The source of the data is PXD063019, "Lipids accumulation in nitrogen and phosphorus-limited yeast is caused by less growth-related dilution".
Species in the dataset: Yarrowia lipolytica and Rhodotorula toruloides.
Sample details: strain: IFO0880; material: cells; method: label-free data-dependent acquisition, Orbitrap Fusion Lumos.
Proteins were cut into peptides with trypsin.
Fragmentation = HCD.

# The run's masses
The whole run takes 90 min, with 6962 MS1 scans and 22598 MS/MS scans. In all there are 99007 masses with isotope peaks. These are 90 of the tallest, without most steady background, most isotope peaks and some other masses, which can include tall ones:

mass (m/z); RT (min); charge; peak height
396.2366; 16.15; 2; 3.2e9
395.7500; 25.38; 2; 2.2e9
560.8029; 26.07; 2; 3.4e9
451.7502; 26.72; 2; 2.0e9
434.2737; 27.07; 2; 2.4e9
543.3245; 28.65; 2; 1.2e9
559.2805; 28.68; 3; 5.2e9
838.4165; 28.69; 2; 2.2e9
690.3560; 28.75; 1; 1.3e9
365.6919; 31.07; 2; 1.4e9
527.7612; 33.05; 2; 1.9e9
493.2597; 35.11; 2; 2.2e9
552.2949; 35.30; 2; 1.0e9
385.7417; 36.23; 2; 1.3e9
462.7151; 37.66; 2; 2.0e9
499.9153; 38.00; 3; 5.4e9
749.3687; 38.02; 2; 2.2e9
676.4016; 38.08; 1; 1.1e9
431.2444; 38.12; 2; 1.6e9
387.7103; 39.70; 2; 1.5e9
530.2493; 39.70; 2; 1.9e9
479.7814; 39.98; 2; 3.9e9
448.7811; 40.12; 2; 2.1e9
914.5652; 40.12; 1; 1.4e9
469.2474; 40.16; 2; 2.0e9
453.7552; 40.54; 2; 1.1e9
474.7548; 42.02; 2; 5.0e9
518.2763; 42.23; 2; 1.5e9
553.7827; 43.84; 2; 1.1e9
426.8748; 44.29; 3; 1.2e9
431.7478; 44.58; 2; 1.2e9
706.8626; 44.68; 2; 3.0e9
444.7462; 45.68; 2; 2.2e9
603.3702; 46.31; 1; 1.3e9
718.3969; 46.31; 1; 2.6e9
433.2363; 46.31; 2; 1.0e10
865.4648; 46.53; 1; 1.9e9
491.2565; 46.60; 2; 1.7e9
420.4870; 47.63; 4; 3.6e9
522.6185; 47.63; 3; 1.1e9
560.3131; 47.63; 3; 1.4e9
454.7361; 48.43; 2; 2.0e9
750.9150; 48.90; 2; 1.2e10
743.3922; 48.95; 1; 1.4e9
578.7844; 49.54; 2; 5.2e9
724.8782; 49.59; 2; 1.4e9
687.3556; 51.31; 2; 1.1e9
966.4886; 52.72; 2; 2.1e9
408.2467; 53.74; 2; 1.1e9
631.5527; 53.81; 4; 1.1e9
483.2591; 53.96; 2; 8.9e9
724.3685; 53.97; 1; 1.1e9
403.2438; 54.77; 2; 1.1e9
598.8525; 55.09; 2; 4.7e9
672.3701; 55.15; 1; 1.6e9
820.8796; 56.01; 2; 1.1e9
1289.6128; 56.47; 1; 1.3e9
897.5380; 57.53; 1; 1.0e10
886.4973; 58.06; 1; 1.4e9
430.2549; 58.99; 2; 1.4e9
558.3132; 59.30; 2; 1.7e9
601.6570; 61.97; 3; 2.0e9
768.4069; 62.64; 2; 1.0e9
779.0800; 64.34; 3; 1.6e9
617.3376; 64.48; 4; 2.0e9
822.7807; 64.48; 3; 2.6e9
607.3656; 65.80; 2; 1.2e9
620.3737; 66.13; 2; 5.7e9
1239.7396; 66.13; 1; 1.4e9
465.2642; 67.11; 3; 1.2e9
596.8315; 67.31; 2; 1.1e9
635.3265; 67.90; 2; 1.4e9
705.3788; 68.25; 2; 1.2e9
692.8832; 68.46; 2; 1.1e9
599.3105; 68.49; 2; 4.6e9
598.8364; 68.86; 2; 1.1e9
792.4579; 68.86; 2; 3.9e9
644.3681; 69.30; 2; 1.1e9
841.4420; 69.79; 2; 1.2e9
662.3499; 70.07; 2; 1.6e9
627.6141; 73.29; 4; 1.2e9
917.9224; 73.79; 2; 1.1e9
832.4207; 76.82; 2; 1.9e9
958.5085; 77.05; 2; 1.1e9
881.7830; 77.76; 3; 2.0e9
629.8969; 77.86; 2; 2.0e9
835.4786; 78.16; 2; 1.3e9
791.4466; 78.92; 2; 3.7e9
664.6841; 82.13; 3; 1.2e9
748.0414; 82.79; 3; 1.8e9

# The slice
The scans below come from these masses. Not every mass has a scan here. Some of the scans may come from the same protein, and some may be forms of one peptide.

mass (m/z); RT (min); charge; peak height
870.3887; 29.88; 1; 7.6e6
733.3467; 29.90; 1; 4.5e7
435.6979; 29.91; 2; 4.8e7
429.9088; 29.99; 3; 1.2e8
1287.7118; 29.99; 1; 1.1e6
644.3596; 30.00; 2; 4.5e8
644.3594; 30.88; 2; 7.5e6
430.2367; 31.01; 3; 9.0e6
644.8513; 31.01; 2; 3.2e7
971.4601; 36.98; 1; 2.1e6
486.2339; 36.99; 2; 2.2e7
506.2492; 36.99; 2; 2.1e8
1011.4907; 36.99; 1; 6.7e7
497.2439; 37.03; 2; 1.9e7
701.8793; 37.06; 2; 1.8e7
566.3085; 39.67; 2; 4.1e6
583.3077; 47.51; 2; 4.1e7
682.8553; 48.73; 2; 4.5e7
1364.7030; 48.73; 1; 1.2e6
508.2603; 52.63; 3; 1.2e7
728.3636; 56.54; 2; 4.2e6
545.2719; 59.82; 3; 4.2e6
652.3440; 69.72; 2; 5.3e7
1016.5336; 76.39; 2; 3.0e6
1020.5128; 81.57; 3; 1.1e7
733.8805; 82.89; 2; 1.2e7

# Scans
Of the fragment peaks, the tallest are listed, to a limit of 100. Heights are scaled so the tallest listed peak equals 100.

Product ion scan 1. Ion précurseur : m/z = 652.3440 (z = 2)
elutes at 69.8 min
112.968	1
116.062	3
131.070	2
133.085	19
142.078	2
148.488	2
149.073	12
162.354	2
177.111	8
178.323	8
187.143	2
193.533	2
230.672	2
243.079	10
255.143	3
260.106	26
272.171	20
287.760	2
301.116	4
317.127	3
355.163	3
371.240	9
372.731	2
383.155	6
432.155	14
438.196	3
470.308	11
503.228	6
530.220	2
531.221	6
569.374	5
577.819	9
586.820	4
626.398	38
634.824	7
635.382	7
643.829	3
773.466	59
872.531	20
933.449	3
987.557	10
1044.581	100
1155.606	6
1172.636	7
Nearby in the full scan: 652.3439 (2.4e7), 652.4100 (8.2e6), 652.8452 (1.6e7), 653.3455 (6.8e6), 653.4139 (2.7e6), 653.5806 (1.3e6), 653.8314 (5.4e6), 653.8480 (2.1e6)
Annotation: 272.171 y2 +PR, 371.240 y3 +V, 470.308 y4 +V, 569.374 y5 +V, 626.398 y6 +G, 773.466 y7 +F, 872.531 y8 +V, 987.557 y9 +D, 1044.581 y10 +G, 1172.636 y11 +Q, 586.820 y11(2+), 260.106 b2 +MQ, 317.127 b3 +G, 432.155 b4 +D, 531.221 b5 +V, 933.449 b9, 255.143 y2-17, 1155.606 y11-17, 577.819 y11-18(2+), 243.079 b2-17, 503.228 a5, 643.829 precursor-17(2+), 301.116 int(QGD)
Best hit: MQGDVFGVVVPR 0.99

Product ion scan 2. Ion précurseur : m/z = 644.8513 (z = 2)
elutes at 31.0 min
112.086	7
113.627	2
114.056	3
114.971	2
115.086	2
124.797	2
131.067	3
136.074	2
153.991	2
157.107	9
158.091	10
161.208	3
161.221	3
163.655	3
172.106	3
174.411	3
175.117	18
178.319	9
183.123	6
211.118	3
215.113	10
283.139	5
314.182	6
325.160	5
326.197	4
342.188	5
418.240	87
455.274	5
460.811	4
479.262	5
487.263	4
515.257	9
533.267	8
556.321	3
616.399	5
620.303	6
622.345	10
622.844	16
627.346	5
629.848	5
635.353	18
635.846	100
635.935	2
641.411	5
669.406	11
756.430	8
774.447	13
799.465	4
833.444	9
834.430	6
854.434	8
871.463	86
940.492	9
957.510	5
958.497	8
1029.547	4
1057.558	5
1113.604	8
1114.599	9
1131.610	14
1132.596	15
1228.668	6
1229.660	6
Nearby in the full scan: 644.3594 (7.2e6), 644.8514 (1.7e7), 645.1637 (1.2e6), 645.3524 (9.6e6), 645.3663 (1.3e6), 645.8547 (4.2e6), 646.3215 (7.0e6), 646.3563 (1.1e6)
Annotation: 175.117 y1 +R, 418.240 y4 +SVG, 533.267 y5 +N[+0.9840], 620.303 y6 +S, 834.430 y8 +TI, 1132.596 y11 +ANI, 342.188 b3 +RAN, 455.274 b4 +I, 556.321 b5 +T, 669.406 b6 +I, 756.430 b7 +S, 871.463 b8 +N[+0.9840], 958.497 b9 +S, 1057.558 b10 +V, 1114.599 b11 +G, 157.107 y1-18, 158.091 y1-17, 215.113 y2-17, 314.182 y3-17, 515.257 y5-18, 211.118 b2-17, 325.160 b3-17, 326.197 b6-18(2+), 854.434 b8-17, 940.492 b9-18, 641.411 a6, 635.846 precursor-18(2+), 112.086 immonium R-17
Best hit: RANITISN[+0.9840]SVGR 0.99

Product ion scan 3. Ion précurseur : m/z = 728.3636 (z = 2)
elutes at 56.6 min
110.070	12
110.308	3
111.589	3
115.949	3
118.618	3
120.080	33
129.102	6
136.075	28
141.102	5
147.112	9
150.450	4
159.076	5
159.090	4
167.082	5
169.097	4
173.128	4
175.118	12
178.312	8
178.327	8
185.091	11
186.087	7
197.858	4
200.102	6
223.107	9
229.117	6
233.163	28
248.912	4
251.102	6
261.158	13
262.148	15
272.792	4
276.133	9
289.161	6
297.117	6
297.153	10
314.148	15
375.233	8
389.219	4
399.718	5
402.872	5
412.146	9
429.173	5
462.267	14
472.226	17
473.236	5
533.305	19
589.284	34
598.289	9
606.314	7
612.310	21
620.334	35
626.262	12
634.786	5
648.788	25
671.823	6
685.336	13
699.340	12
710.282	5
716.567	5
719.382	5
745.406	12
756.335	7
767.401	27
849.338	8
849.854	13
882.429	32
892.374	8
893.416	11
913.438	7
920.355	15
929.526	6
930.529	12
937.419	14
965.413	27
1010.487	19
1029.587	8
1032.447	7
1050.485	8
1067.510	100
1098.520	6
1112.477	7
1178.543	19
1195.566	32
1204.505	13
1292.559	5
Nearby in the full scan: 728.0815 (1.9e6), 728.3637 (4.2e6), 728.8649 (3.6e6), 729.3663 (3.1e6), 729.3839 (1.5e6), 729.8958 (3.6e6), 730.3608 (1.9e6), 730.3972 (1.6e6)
Annotation: 175.118 y1 +R, 262.148 y2 +S, 375.233 y3 +I, 462.267 y4 +S, 533.305 y5 +A, 620.334 y6 +S, 767.401 y7 +F, 882.429 y8 +D, 1010.487 y9 +Q, 1067.510 y10 +G, 1195.566 y11 +Q, 598.289 y11(2+), 671.823 y12(2+) +F, 261.158 b2 +LF, 389.219 b3 +Q, 1050.485 y10-17, 1178.543 y11-17, 589.284 y11-18(2+), 233.163 a2, 159.076 int(SA), 186.087 int(QG), 276.133 int(FQ), 314.148 int(QGQ), 429.173 int(QGQD), 120.080 immonium F
Best hit: LFQGQDFSASISR 0.99

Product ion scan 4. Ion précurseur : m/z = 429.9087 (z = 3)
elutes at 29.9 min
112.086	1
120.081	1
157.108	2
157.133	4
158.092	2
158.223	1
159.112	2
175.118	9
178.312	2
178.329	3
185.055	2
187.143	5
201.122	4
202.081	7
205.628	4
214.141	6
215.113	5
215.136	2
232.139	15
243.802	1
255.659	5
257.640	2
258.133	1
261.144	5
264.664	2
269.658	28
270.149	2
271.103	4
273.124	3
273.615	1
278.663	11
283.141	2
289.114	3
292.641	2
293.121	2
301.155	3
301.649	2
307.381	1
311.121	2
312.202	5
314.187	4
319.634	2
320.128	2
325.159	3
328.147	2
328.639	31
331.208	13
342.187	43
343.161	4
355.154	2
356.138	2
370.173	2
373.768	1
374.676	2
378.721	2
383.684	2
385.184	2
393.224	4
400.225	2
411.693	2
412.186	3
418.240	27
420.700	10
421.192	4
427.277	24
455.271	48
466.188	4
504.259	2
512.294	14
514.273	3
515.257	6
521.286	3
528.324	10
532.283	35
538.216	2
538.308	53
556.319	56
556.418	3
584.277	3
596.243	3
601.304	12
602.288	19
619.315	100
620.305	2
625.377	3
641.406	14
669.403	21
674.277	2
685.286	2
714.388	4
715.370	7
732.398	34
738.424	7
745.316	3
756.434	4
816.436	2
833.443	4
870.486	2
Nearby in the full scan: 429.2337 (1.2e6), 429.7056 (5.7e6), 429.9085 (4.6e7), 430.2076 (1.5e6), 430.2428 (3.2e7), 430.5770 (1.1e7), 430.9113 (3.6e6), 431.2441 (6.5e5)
Relative to scan 2, the neutral mass is about 0.98 Da lighter. Shared peaks include that scan's b3, b4, b5, b6, b7, y1 and y4. Moved by the same mass: that scan's y5 to 532.283, y6 to 619.315, y8 to 833.443.
Annotation: 175.118 y1 +R, 232.139 y2 +G, 331.208 y3 +V, 418.240 y4 +S, 532.283 y5 +N, 619.315 y6 +S, 732.398 y7 +I, 833.443 y8 +T, 342.187 b3 +RAN, 455.271 b4 +I, 556.319 b5 +T, 278.663 b5(2+), 669.403 b6 +I, 756.434 b7 +S, 378.721 b7(2+), 157.108 y1-18, 158.092 y1-17, 215.113 y2-17, 400.225 y4-18, 514.273 y5-18, 515.257 y5-17, 257.640 y5-18(2+), 258.133 y5-17(2+), 601.304 y6-18, 602.288 y6-17, 301.155 y6-18(2+), 301.649 y6-17(2+), 714.388 y7-18, 715.370 y7-17, 325.159 b3-17, 538.308 b5-18, 269.658 b5-18(2+), 270.149 b5-17(2+), 738.424 b7-18, 427.277 a4, 528.324 a5, 641.406 a6, 201.122 int(IS), 202.081 int(SN), 271.103 int(SNS-18), 289.114 int(SNS), 112.086 immonium R-17
Best hit: RANITISNSVGR 0.99

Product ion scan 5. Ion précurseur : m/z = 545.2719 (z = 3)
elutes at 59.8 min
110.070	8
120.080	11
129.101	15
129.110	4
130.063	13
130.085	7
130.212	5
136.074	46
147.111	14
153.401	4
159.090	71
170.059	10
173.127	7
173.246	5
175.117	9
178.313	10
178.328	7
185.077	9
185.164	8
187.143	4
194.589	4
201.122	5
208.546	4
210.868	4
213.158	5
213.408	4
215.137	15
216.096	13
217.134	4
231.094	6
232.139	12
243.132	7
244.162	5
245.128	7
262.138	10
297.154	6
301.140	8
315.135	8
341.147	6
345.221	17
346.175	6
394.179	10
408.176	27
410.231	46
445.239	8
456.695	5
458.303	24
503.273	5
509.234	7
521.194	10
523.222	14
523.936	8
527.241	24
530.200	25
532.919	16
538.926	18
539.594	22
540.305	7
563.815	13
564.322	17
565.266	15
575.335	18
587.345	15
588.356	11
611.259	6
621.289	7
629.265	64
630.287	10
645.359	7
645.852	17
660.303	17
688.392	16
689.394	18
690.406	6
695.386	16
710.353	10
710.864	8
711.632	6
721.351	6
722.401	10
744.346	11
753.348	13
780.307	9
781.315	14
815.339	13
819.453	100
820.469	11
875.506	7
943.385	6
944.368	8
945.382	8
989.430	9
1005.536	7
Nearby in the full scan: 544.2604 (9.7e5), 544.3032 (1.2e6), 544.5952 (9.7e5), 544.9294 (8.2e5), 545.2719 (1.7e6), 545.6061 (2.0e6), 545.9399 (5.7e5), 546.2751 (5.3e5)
Annotation: 147.111 y1 +K, 262.138 y2 +D, 575.335 y5 +TVI, 722.401 y6 +F, 819.453 y7 +P, 410.231 y7(2+), 1005.536 y8 +W, 503.273 y8(2+), 753.348 y12(2+), 629.265 b5, 315.135 b5(2+), 815.339 b6 +W, 408.176 b6(2+), 456.695 b7(2+) +P, 630.287 b10(2+) +FTV, 744.346 b12(2+) +ID, 129.101 y1-18, 130.085 y1-17, 721.351 y12-64(2+), 565.266 b5-64, 611.259 b5-18, 621.289 b10-18(2+), 523.936 precursor-64(3+), 539.594 precursor-17(3+), 346.175 int(PFT), 445.239 int(PFTV), 110.070 immonium H, 120.080 immonium F, 159.090 immonium W
Best hit: KDM[+15.9949]THWPFTVIDK 0.99
Likely also present: EDRDYTYTELLGR, 3+, precursor 544.26. Ions: 175.117 y1, 232.139 y2, 345.221 y3, 458.303 y4, 587.345 y5, 688.392 y6, 780.307 b6

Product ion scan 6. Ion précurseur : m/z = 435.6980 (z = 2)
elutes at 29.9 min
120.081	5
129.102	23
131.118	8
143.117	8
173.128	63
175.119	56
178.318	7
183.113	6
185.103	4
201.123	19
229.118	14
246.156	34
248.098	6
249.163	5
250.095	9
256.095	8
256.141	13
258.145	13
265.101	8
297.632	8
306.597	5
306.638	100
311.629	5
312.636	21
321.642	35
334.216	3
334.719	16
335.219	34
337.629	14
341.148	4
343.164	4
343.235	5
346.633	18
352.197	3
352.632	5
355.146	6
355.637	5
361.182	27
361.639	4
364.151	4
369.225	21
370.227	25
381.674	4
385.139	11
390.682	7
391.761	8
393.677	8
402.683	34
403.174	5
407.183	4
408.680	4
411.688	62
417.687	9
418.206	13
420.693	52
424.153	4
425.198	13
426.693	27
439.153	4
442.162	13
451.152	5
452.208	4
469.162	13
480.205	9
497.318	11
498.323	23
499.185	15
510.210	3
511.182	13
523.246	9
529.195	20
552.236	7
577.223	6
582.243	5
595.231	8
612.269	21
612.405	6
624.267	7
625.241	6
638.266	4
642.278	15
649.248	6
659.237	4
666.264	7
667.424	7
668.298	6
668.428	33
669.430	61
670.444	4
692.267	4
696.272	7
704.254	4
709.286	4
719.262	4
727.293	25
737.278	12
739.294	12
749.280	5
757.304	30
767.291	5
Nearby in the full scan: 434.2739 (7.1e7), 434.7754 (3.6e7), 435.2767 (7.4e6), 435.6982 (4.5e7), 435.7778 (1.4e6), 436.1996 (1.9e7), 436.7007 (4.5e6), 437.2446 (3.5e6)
Annotation: 175.119 y1 +R, 246.156 y2 +A, 385.139 y3 +D[+23.9581], 442.162 y4 +G, 529.195 y5 +S, 265.101 y5(2+), 642.278 y6 +I, 321.642 y6(2+), 757.304 y7 +D, 229.118 b2 +LD, 625.241 b6, 696.272 b7 +A, 424.153 y4-18, 511.182 y5-18, 256.095 y5-18(2+), 624.267 y6-18, 312.636 y6-18(2+), 739.294 y7-18, 201.123 a2, 426.693 precursor-18(2+), 258.145 int(ISG)
Best hit: LDISGDAR with an aluminium ion in place of three protons (+23.958 Da); the site is not settled 0.90

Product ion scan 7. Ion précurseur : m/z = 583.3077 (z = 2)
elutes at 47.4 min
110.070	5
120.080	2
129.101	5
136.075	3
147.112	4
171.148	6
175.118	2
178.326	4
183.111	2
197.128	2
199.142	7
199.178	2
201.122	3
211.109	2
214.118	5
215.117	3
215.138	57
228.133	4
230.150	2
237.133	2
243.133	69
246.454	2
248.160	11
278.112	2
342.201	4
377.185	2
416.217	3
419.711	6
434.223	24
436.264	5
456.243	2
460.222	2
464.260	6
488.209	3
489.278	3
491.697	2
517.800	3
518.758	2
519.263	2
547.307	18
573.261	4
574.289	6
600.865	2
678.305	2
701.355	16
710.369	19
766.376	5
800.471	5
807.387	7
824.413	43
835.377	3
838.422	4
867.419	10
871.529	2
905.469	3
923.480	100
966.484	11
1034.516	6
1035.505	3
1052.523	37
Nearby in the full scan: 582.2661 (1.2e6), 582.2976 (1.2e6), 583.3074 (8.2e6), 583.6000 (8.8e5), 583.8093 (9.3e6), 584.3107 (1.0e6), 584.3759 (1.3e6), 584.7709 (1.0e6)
Annotation: 147.112 y1 +K, 248.160 y2 +T, 434.223 y4 +GE, 547.307 y5 +L, 710.369 y6 +Y, 824.413 y7 +N, 923.480 y8 +V, 1052.523 y9 +E, 243.133 b2 +IE, 342.201 b3 +V, 456.243 b4 +N, 129.101 y1-18, 230.150 y2-18, 416.217 y4-18, 807.387 y7-17, 905.469 y8-18, 1034.516 y9-18, 1035.505 y9-17, 215.138 a2, 214.118 int(VN), 278.112 int(NY), 136.075 immonium Y
Best hit: IEVNYLGETK 0.99

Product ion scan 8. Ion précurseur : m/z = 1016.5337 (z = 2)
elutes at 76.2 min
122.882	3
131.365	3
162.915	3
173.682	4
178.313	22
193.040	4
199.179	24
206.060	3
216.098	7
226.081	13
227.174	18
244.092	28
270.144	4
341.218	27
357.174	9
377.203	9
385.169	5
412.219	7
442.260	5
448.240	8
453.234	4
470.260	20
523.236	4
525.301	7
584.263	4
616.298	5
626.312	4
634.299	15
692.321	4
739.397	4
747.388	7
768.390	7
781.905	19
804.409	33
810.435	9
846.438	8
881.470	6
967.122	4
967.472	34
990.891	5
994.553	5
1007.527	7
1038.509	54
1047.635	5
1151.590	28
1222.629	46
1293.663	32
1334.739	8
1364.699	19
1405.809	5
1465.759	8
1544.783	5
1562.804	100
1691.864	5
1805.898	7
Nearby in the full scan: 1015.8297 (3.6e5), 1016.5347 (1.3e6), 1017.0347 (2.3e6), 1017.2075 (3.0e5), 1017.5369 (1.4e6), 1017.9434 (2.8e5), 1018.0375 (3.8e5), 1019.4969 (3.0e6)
Annotation: 377.203 y3 +TEK, 448.240 y4 +A, 634.299 y6 +GE, 747.388 y7 +L, 804.409 y8 +G, 967.472 y9 +Y, 1038.509 y10 +A, 1151.590 y11 +I, 1222.629 y12 +A, 1293.663 y13 +A, 1364.699 y14 +A, 1465.759 y15 +T, 1562.804 y16 +P, 781.905 y16(2+), 1805.898 y18 +NE, 227.174 b2 +II, 341.218 b3 +N, 470.260 b4 +E, 739.397 b7 +PTA, 810.435 b8 +A, 881.470 b9 +A, 994.553 b10 +I, 616.298 y6-18, 1544.783 y16-18, 453.234 b4-17, 199.179 a2, 1007.527 precursor-18(2+), 216.098 int(NE-28), 226.081 int(NE-18), 244.092 int(NE), 270.144 int(PTA), 357.174 int(INE), 412.219 int(PTAAA), 525.301 int(PTAAAI)
Best hit: IINEPTAAAIAYGLGEATEK 0.99

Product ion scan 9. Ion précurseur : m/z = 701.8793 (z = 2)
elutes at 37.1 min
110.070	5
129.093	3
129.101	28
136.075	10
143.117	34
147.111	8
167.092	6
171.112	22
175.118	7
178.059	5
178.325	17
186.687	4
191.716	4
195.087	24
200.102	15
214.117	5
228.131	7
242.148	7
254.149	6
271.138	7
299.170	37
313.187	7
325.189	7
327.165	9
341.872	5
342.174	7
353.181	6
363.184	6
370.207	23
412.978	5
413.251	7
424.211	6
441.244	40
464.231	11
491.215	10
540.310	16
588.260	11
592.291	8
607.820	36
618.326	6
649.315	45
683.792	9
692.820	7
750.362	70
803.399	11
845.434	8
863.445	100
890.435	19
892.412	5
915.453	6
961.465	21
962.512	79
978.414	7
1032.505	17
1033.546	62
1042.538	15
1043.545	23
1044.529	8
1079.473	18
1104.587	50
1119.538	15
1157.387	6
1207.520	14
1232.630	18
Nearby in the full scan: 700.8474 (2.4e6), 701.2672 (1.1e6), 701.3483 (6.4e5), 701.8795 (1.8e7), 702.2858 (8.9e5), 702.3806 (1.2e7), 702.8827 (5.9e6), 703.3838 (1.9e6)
Annotation: 147.111 y1 +K, 363.184 y3 +SE, 464.231 y4 +T, 592.291 y5 +Q, 649.315 y6 +G, 750.362 y7 +T, 863.445 y8 +L, 962.512 y9 +V, 1033.546 y10 +A, 1104.587 y11 +A, 1232.630 y12 +Q, 171.112 b2 +AV, 299.170 b3 +Q, 370.207 b4 +A, 441.244 b5 +A, 540.310 b6 +V, 129.101 y1-18, 845.434 y8-18, 607.820 y12-18(2+), 353.181 b4-17, 424.211 b5-17, 143.117 a2, 413.251 a5, 200.102 int(QA), 242.148 int(AAV), 271.138 int(QAA)
Best hit: AVQAAVLTGQTSEK 0.99

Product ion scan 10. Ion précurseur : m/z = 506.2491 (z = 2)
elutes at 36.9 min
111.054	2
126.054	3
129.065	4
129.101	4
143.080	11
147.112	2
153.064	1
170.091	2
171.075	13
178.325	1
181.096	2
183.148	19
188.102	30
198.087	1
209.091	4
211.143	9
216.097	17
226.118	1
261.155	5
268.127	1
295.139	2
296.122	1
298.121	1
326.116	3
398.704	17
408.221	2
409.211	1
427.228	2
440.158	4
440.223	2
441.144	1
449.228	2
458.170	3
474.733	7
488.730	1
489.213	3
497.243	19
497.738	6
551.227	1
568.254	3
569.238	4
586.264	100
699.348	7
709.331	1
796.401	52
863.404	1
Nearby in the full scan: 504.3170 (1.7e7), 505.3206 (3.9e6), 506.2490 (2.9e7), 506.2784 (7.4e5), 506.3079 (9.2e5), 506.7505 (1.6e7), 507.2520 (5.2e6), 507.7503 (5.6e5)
Annotation: 147.112 y1 +K, 261.155 y2 +N, 489.213 y3 +C[+125.0477], 586.264 y4 +P, 699.348 y5 +I, 796.401 y6 +P, 398.704 y6(2+), 449.228 y7(2+) +T, 216.097 b2 +NT, 129.101 y1-18, 568.254 y4-18, 569.238 y4-17, 440.223 y7-18(2+), 198.087 b2-18, 295.139 b3-18, 296.122 b3-17, 408.221 b4-18, 409.211 b4-17, 188.102 a2, 497.243 precursor-18(2+), 497.738 precursor-17(2+), 183.148 int(PI-28), 211.143 int(PI), 298.121 int(PC[+125.0477]-28), 326.116 int(PC[+125.0477]), 440.158 int(PC[+125.0477]N)
Best hit: NTPIPC[+125.0477]NK 0.99

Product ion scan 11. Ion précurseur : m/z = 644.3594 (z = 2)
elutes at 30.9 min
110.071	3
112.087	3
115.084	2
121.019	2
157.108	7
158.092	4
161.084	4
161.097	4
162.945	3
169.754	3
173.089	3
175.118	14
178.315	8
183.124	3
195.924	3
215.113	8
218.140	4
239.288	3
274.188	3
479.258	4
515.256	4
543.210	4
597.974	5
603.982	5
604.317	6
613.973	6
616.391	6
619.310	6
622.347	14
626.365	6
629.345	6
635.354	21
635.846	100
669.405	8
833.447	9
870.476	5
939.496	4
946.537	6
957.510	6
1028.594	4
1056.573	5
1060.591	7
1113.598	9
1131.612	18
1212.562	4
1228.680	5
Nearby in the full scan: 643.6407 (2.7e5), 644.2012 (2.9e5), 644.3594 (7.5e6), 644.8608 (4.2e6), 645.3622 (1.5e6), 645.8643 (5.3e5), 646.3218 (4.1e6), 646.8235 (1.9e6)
The same neutral mass as scan 4, in a different charge state. The peaks in common include scan 4's b6, y1, y6 and y8.
Annotation: 175.118 y1 +R, 619.310 y6, 833.447 y8 +TI, 946.537 y9 +I, 1060.591 y10 +N, 1131.612 y11 +A, 669.405 b6, 870.476 b8 +SN, 957.510 b9 +S, 479.258 b9(2+), 1056.573 b10 +V, 1113.598 b11 +G, 157.108 y1-18, 158.092 y1-17, 215.113 y2-17, 515.256 y5-17, 939.496 b9-18, 635.354 precursor-18(2+), 635.846 precursor-17(2+), 112.087 immonium R-17
Best hit: RANITISNSVGR 0.99

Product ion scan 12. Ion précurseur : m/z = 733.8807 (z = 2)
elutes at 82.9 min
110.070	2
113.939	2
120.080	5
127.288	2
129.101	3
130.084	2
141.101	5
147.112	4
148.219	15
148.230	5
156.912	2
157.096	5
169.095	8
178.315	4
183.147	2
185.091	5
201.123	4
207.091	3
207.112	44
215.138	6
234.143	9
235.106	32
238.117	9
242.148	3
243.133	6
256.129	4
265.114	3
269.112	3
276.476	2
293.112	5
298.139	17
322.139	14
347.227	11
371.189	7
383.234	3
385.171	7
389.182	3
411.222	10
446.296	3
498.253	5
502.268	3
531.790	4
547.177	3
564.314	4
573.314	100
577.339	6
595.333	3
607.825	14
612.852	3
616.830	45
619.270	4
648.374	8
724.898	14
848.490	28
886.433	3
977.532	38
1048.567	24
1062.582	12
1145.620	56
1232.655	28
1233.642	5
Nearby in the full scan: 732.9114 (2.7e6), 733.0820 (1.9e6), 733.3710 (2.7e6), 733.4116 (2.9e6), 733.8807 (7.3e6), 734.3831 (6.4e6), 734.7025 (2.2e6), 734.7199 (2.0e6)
Annotation: 147.112 y1 +K, 234.143 y2 +S, 347.227 y3 +L, 446.296 y4 +V, 577.339 y5 +M, 648.374 y6 +A, 848.490 y8 +IS, 977.532 y9 +E, 1048.567 y10 +A, 1145.620 y11 +P, 573.314 y11(2+), 1232.655 y12 +S, 616.830 y12(2+), 235.106 b2 +SF, 322.139 b3 +S, 619.270 b6 +PAE, 129.101 y1-18, 130.084 y1-17, 564.314 y11-18(2+), 607.825 y12-18(2+), 207.112 a2, 141.101 int(PA-28), 157.096 int(SP-28), 169.095 int(PA), 185.091 int(SP), 201.123 int(IS), 215.138 int(EI-28), 238.117 int(SPA-18), 243.133 int(EI), 256.129 int(SPA), 298.139 int(PAE), 385.171 int(SPAE), 389.182 int(SAMV), 411.222 int(PAEI), 498.253 int(PAEIS), 120.080 immonium F
Best hit: SFSPAEISAMVLSK 0.99

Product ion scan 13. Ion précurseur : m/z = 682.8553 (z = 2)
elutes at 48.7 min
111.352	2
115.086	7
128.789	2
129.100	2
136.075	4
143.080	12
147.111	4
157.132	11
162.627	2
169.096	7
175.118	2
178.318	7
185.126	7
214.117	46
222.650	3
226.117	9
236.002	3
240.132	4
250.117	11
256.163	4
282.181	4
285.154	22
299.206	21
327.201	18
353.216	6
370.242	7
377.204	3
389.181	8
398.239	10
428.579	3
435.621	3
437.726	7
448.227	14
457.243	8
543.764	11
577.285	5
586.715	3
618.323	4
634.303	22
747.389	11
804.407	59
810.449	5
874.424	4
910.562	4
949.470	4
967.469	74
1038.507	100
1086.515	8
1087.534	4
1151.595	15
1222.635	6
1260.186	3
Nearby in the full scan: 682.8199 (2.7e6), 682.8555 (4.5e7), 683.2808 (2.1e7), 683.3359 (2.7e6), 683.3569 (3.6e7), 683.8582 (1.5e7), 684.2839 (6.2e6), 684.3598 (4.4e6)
Compared with scan 8, the neutral mass is about 667.36 Da lighter. The peaks in common include that scan's y3, y6, y7, y8, y9, y10, y11 and y12. Moved by the same mass: that scan's b8 to 143.080 (b2 here), b9 to 214.117 (b3 here), b10 to 327.201 (b4 here).
Annotation: 147.111 y1 +K, 377.204 y3 +TE, 577.285 y5 +EA, 634.303 y6 +G, 747.389 y7 +L, 804.407 y8 +G, 967.469 y9 +Y, 1038.507 y10 +A, 1151.595 y11 +I, 1222.635 y12 +A, 143.080 b2 +AA, 214.117 b3 +A, 327.201 b4 +I, 398.239 b5 +A, 618.323 b7 +YG, 949.470 y9-18, 115.086 a2, 299.206 a4, 370.242 a5, 157.132 int(AI-28), 185.126 int(AI), 256.163 int(AAI), 136.075 immonium Y
Best hit: AAAIAYGLGEATEK 0.99

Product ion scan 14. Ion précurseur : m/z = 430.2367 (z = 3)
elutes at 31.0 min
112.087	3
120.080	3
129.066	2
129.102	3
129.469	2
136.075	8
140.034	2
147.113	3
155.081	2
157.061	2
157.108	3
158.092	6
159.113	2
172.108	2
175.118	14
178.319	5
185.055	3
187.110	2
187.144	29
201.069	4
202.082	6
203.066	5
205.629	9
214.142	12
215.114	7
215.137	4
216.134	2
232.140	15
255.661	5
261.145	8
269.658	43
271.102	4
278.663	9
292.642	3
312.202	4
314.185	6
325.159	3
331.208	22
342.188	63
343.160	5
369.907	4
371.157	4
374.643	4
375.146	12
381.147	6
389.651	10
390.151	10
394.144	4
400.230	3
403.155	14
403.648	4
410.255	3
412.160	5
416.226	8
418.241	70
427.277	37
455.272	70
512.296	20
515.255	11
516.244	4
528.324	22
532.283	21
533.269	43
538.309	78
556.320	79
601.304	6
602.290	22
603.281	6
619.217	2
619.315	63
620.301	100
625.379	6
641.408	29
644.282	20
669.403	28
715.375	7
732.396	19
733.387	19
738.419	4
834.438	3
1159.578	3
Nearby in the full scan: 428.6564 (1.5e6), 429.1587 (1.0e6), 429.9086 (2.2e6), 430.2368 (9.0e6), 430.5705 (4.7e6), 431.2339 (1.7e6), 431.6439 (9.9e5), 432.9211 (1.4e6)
Same neutral mass as scan 2, at another charge and at about the same time. Shared peaks include that scan's b4, b5, b6, y1, y4, y5, y6 and y8.
Annotation: 175.118 y1 +R, 232.140 y2 +G, 331.208 y3 +V, 418.241 y4 +S, 533.269 y5 +N[+0.9840], 620.301 y6 +S, 733.387 y7 +I, 834.438 y8 +T, 342.188 b3 +RAN, 455.272 b4 +I, 556.320 b5 +T, 278.663 b5(2+), 669.403 b6 +I, 157.108 y1-18, 158.092 y1-17, 215.114 y2-17, 314.185 y3-17, 400.230 y4-18, 515.255 y5-18, 516.244 y5-17, 602.290 y6-18, 715.375 y7-18, 325.159 b3-17, 538.309 b5-18, 269.658 b5-18(2+), 738.419 b7-18, 427.277 a4, 528.324 a5, 641.408 a6, 185.055 int(SN[+0.9840]-18), 187.144 int(IT-28), 203.066 int(SN[+0.9840]), 215.137 int(IT), 112.087 immonium R-17
Best hit: RANITISN[+0.9840]SVGR 0.99

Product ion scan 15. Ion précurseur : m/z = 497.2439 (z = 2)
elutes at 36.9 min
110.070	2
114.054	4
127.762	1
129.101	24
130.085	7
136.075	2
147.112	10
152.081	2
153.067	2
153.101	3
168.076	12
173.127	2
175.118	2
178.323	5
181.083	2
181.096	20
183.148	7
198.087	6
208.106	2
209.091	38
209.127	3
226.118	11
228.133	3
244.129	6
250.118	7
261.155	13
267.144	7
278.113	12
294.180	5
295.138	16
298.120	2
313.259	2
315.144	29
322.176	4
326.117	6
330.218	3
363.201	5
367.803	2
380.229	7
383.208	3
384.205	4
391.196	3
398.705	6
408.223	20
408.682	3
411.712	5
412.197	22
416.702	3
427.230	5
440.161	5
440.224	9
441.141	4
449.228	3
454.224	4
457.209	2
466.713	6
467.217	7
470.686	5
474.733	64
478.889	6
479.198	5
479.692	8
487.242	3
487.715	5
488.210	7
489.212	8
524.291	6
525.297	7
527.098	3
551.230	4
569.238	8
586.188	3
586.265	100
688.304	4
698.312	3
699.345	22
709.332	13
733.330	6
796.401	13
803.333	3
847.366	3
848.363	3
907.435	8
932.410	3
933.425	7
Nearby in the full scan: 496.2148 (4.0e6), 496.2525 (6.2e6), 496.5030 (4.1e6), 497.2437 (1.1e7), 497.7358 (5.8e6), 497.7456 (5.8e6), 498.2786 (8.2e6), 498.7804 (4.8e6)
Compared with scan 10, this peptide measures about 18.01 Da lighter. The peaks in common include scan 10's y1, y2, y3, y4, y5, y6 and y6(2+). Shifted by that mass, divided by the ion's charge: that scan's b2 to 198.087, y7(2+) to 440.224.
Annotation: 147.112 y1 +K, 261.155 y2 +N, 489.212 y3 +C[+125.0477], 586.265 y4 +P, 699.345 y5 +I, 796.401 y6 +P, 398.705 y6(2+), 440.224 y7(2+) +T[-18.0106], 198.087 b2 +NT[-18.0106], 295.138 b3 +P, 408.223 b4 +I, 733.330 b6 +PC[+125.0477], 847.366 b7 +N, 129.101 y1-18, 130.085 y1-17, 244.129 y2-17, 569.238 y4-17, 278.113 b3-17, 391.196 b4-17, 267.144 a3, 380.229 a4, 294.180 int(T[-18.0106]PI), 440.161 int(PC[+125.0477]N)
Best hit: NT[-18.0106]PIPC[+125.0477]NK 0.85

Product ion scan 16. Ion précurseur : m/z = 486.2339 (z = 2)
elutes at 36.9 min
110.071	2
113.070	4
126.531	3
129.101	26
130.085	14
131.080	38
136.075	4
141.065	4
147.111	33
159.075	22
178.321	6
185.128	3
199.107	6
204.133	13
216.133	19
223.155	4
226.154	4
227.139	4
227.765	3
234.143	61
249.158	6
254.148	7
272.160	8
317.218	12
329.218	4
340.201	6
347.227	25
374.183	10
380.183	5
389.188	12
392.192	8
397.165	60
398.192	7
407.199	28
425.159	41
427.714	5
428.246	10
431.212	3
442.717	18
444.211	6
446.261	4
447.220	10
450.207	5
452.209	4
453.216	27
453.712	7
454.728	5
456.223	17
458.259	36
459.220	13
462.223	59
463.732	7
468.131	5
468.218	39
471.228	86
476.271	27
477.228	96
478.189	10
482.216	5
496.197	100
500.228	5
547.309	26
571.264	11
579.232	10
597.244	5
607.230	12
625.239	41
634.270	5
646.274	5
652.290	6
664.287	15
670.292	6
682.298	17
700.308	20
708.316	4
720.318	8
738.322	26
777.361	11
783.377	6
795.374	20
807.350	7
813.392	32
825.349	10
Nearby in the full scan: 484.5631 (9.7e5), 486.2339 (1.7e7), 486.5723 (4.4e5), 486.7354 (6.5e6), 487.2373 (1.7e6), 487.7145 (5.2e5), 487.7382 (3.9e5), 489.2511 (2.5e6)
Annotation: 147.111 y1 +K, 234.143 y2 +S, 347.227 y3 +L, 476.271 y4 +E, 547.309 y5 +A, 700.308 y6 +E[+23.9581], 813.392 y7 +L, 407.199 y7(2+), 442.717 y8(2+) +A, 159.075 b2 +SA, 272.160 b3 +L, 425.159 b4 +E[+23.9581], 496.197 b5 +A, 625.239 b6 +E, 738.322 b7 +L, 825.349 b8 +S, 129.101 y1-18, 130.085 y1-17, 216.133 y2-18, 329.218 y3-18, 458.259 y4-18, 682.298 y6-18, 795.374 y7-18, 398.192 y7-18(2+), 141.065 b2-18, 254.148 b3-18, 478.189 b5-18, 607.230 b6-18, 720.318 b7-18, 807.350 b8-18, 131.080 a2, 397.165 a4, 597.244 a6, 477.228 precursor-18(2+), 185.128 int(AL)
Best hit: SALEAELSK with an aluminium ion in place of three protons (+23.958 Da); the site is not settled 0.90

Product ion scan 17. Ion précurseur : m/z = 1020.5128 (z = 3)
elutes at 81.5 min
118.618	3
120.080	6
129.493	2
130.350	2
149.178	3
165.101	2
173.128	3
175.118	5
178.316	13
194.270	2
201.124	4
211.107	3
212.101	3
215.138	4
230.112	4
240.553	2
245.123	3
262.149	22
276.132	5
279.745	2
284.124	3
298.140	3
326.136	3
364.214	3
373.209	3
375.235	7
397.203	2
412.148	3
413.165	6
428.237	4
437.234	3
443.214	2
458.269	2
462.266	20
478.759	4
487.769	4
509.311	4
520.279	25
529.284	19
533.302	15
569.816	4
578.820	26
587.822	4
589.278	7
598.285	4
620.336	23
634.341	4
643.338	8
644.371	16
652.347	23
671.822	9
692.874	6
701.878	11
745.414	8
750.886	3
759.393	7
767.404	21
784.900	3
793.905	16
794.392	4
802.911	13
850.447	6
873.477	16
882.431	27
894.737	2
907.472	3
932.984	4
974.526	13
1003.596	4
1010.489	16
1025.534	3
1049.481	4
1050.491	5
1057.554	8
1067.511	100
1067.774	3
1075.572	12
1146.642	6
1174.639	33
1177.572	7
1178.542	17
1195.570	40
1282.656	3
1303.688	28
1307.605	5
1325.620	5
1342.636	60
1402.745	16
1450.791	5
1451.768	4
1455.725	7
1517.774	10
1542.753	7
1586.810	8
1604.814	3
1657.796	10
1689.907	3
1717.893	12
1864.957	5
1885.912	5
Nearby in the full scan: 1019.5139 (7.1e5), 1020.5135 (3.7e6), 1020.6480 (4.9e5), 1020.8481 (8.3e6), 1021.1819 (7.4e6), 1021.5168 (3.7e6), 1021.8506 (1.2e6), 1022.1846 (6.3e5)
Against scan 3, the neutral mass is about 1603.80 Da heavier. Recurring here: scan 3's y6, y7, y8, y9, y10, y11, y11(2+) and y12(2+). Moved by the same mass: that scan's b2 to 1864.957 (b17 here).
Annotation: 175.118 y1 +R, 262.149 y2 +S, 375.235 y3 +I, 462.266 y4 +S, 533.302 y5 +A, 620.336 y6 +S, 767.404 y7 +F, 882.431 y8 +D, 1010.489 y9 +Q, 1067.511 y10 +G, 1195.570 y11 +Q, 598.285 y11(2+), 1342.636 y12 +F, 671.822 y12(2+), 1455.725 y13 +L, 1542.753 y14 +S, 1657.796 y15 +D, 1885.912 y17 +EV, 458.269 b4, 644.371 b6 +SV, 745.414 b7 +T, 373.209 b7(2+), 873.477 b8 +Q, 974.526 b9 +T, 487.769 b9(2+), 1075.572 b10 +T, 1174.639 b11 +V, 587.822 b11(2+), 1303.688 b12 +E, 652.347 b12(2+), 1402.745 b13 +V, 701.878 b13(2+), 1517.774 b14 +D, 759.393 b14(2+), 1604.814 b15 +S, 802.911 b15(2+), 1717.893 b16 +L, 1864.957 b17 +F, 932.984 b17(2+), 1025.534 b19(2+) +QG, 245.123 y2-17, 1050.491 y10-17, 1177.572 y11-18, 1178.542 y11-17, 589.278 y11-18(2+), 1325.620 y12-17, 364.214 b7-18(2+), 428.237 b8-18(2+), 478.759 b9-18(2+), 1057.554 b10-18, 529.284 b10-18(2+), 578.820 b11-18(2+), 643.338 b12-18(2+), 692.874 b13-18(2+), 750.886 b14-17(2+), 1586.810 b15-18, 793.905 b15-18(2+), 794.392 b15-17(2+), 850.447 b16-18(2+), 1146.642 a11, 1689.907 a16, 173.128 int(LS-28), 201.124 int(LS), 212.101 int(TQ-18), 215.138 int(TL), 230.112 int(TQ), 276.132 int(FQ), 443.214 int(VEVD), 120.080 immonium F
Best hit: RTLSSVTQTTVEVDSLFQGQDFSASISR 0.99

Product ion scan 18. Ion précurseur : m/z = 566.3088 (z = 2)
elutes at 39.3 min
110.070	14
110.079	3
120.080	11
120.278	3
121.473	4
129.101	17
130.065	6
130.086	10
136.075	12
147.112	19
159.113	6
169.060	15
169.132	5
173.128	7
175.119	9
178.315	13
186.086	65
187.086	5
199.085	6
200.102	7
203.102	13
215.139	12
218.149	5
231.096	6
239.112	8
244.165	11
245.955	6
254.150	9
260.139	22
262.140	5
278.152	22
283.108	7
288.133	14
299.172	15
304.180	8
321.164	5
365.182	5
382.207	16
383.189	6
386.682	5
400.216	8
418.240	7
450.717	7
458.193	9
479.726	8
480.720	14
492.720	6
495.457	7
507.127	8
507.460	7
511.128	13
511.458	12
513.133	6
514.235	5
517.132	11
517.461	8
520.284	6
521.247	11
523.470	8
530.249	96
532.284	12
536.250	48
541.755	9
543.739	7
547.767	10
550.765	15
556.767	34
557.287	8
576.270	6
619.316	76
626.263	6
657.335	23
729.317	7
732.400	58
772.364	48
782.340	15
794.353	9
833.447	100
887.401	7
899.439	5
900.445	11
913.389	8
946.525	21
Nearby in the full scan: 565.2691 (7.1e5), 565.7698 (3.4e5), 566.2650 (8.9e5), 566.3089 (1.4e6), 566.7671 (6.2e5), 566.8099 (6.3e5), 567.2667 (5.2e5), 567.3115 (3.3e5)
Against scan 11, this peptide measures about 156.10 Da lighter. Recurring here: scan 11's y1, y6, y8 and y9.
Annotation: 175.119 y1 +R, 418.240 y4 +SVG, 532.284 y5 +N, 619.316 y6 +S, 732.400 y7 +I, 833.447 y8 +T, 946.525 y9 +I, 186.086 b2 +AN, 299.172 b3 +I, 400.216 b4 +T, 169.060 b2-17, 382.207 b4-18, 383.189 b4-17
Best hit: ANITISNSVGR 0.99

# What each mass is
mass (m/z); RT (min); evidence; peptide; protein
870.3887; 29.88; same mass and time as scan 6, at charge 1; LDISGDAR with an aluminium ion in place of three protons (+23.958 Da) (unlocalised); non-chaperonin molecular chaperone ATPase (A0A0K3CKS4)
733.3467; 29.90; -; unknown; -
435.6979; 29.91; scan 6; LDISGDAR with an aluminium ion in place of three protons (+23.958 Da); the site is not settled; non-chaperonin molecular chaperone ATPase (A0A0K3CKS4)
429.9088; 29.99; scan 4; RANITISNSVGR; non-chaperonin molecular chaperone ATPase (A0A0K3CKS4)
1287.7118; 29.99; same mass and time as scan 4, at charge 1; RANITISNSVGR; non-chaperonin molecular chaperone ATPase (A0A0K3CKS4)
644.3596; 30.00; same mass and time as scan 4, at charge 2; RANITISNSVGR; non-chaperonin molecular chaperone ATPase (A0A0K3CKS4)
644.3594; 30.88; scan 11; RANITISNSVGR; non-chaperonin molecular chaperone ATPase (A0A0K3CKS4)
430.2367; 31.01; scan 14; RANITISN[+0.9840]SVGR; non-chaperonin molecular chaperone ATPase (A0A0K3CKS4)
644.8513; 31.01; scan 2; RANITISN[+0.9840]SVGR; non-chaperonin molecular chaperone ATPase (A0A0K3CKS4)
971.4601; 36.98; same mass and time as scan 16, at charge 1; SALEAELSK and an aluminium ion in place of three protons (+23.958 Da), position not fixed by the fragments; non-chaperonin molecular chaperone ATPase (A0A0K3CKS4)
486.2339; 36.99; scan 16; SALEAELSK with an aluminium ion in place of three protons (+23.958 Da); the site is not settled; non-chaperonin molecular chaperone ATPase (A0A0K3CKS4)
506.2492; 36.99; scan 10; NTPIPC[+125.0477]NK; non-chaperonin molecular chaperone ATPase (A0A0K3CKS4)
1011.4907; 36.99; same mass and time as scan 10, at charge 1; NTPIPC[+125.0477]NK; non-chaperonin molecular chaperone ATPase (A0A0K3CKS4)
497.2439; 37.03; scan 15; NT[-18.0106]PIPC[+125.0477]NK; non-chaperonin molecular chaperone ATPase (A0A0K3CKS4)
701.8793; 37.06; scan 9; AVQAAVLTGQTSEK; non-chaperonin molecular chaperone ATPase (A0A0K3CKS4)
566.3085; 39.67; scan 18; ANITISNSVGR; non-chaperonin molecular chaperone ATPase (A0A0K3CKS4)
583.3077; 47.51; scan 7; IEVNYLGETK; non-chaperonin molecular chaperone ATPase (A0A0K3CKS4)
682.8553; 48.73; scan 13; AAAIAYGLGEATEK; non-chaperonin molecular chaperone ATPase (A0A0K3CKS4)
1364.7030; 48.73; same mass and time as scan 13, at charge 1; AAAIAYGLGEATEK; non-chaperonin molecular chaperone ATPase (A0A0K3CKS4)
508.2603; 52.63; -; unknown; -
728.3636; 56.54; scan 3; LFQGQDFSASISR; non-chaperonin molecular chaperone ATPase (A0A0K3CKS4)
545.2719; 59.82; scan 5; KDM[+15.9949]THWPFTVIDK; non-chaperonin molecular chaperone ATPase (A0A0K3CKS4)
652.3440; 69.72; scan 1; MQGDVFGVVVPR; non-chaperonin molecular chaperone ATPase (A0A0K3CKS4)
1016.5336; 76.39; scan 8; IINEPTAAAIAYGLGEATEK; non-chaperonin molecular chaperone ATPase (A0A0K3CKS4)
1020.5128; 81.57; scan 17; RTLSSVTQTTVEVDSLFQGQDFSASISR; non-chaperonin molecular chaperone ATPase (A0A0K3CKS4)
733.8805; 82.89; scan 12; SFSPAEISAMVLSK; non-chaperonin molecular chaperone ATPase (A0A0K3CKS4)

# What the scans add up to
- Scans 1, 2, 3, 4, 5, 6, 7, 8, 9, 10, 11, 12, 13, 14, 15, 16, 17 and 18: 14 peptides of non-chaperonin molecular chaperone ATPase (FGENESH: predicted gene_9.267, A0A0K3CKS4). These scans cover residues 102-114, 120-143, 189-208, 271-278, 292-319, 394-407, 425-444, 518-529 and 587-595 of its 629 residues.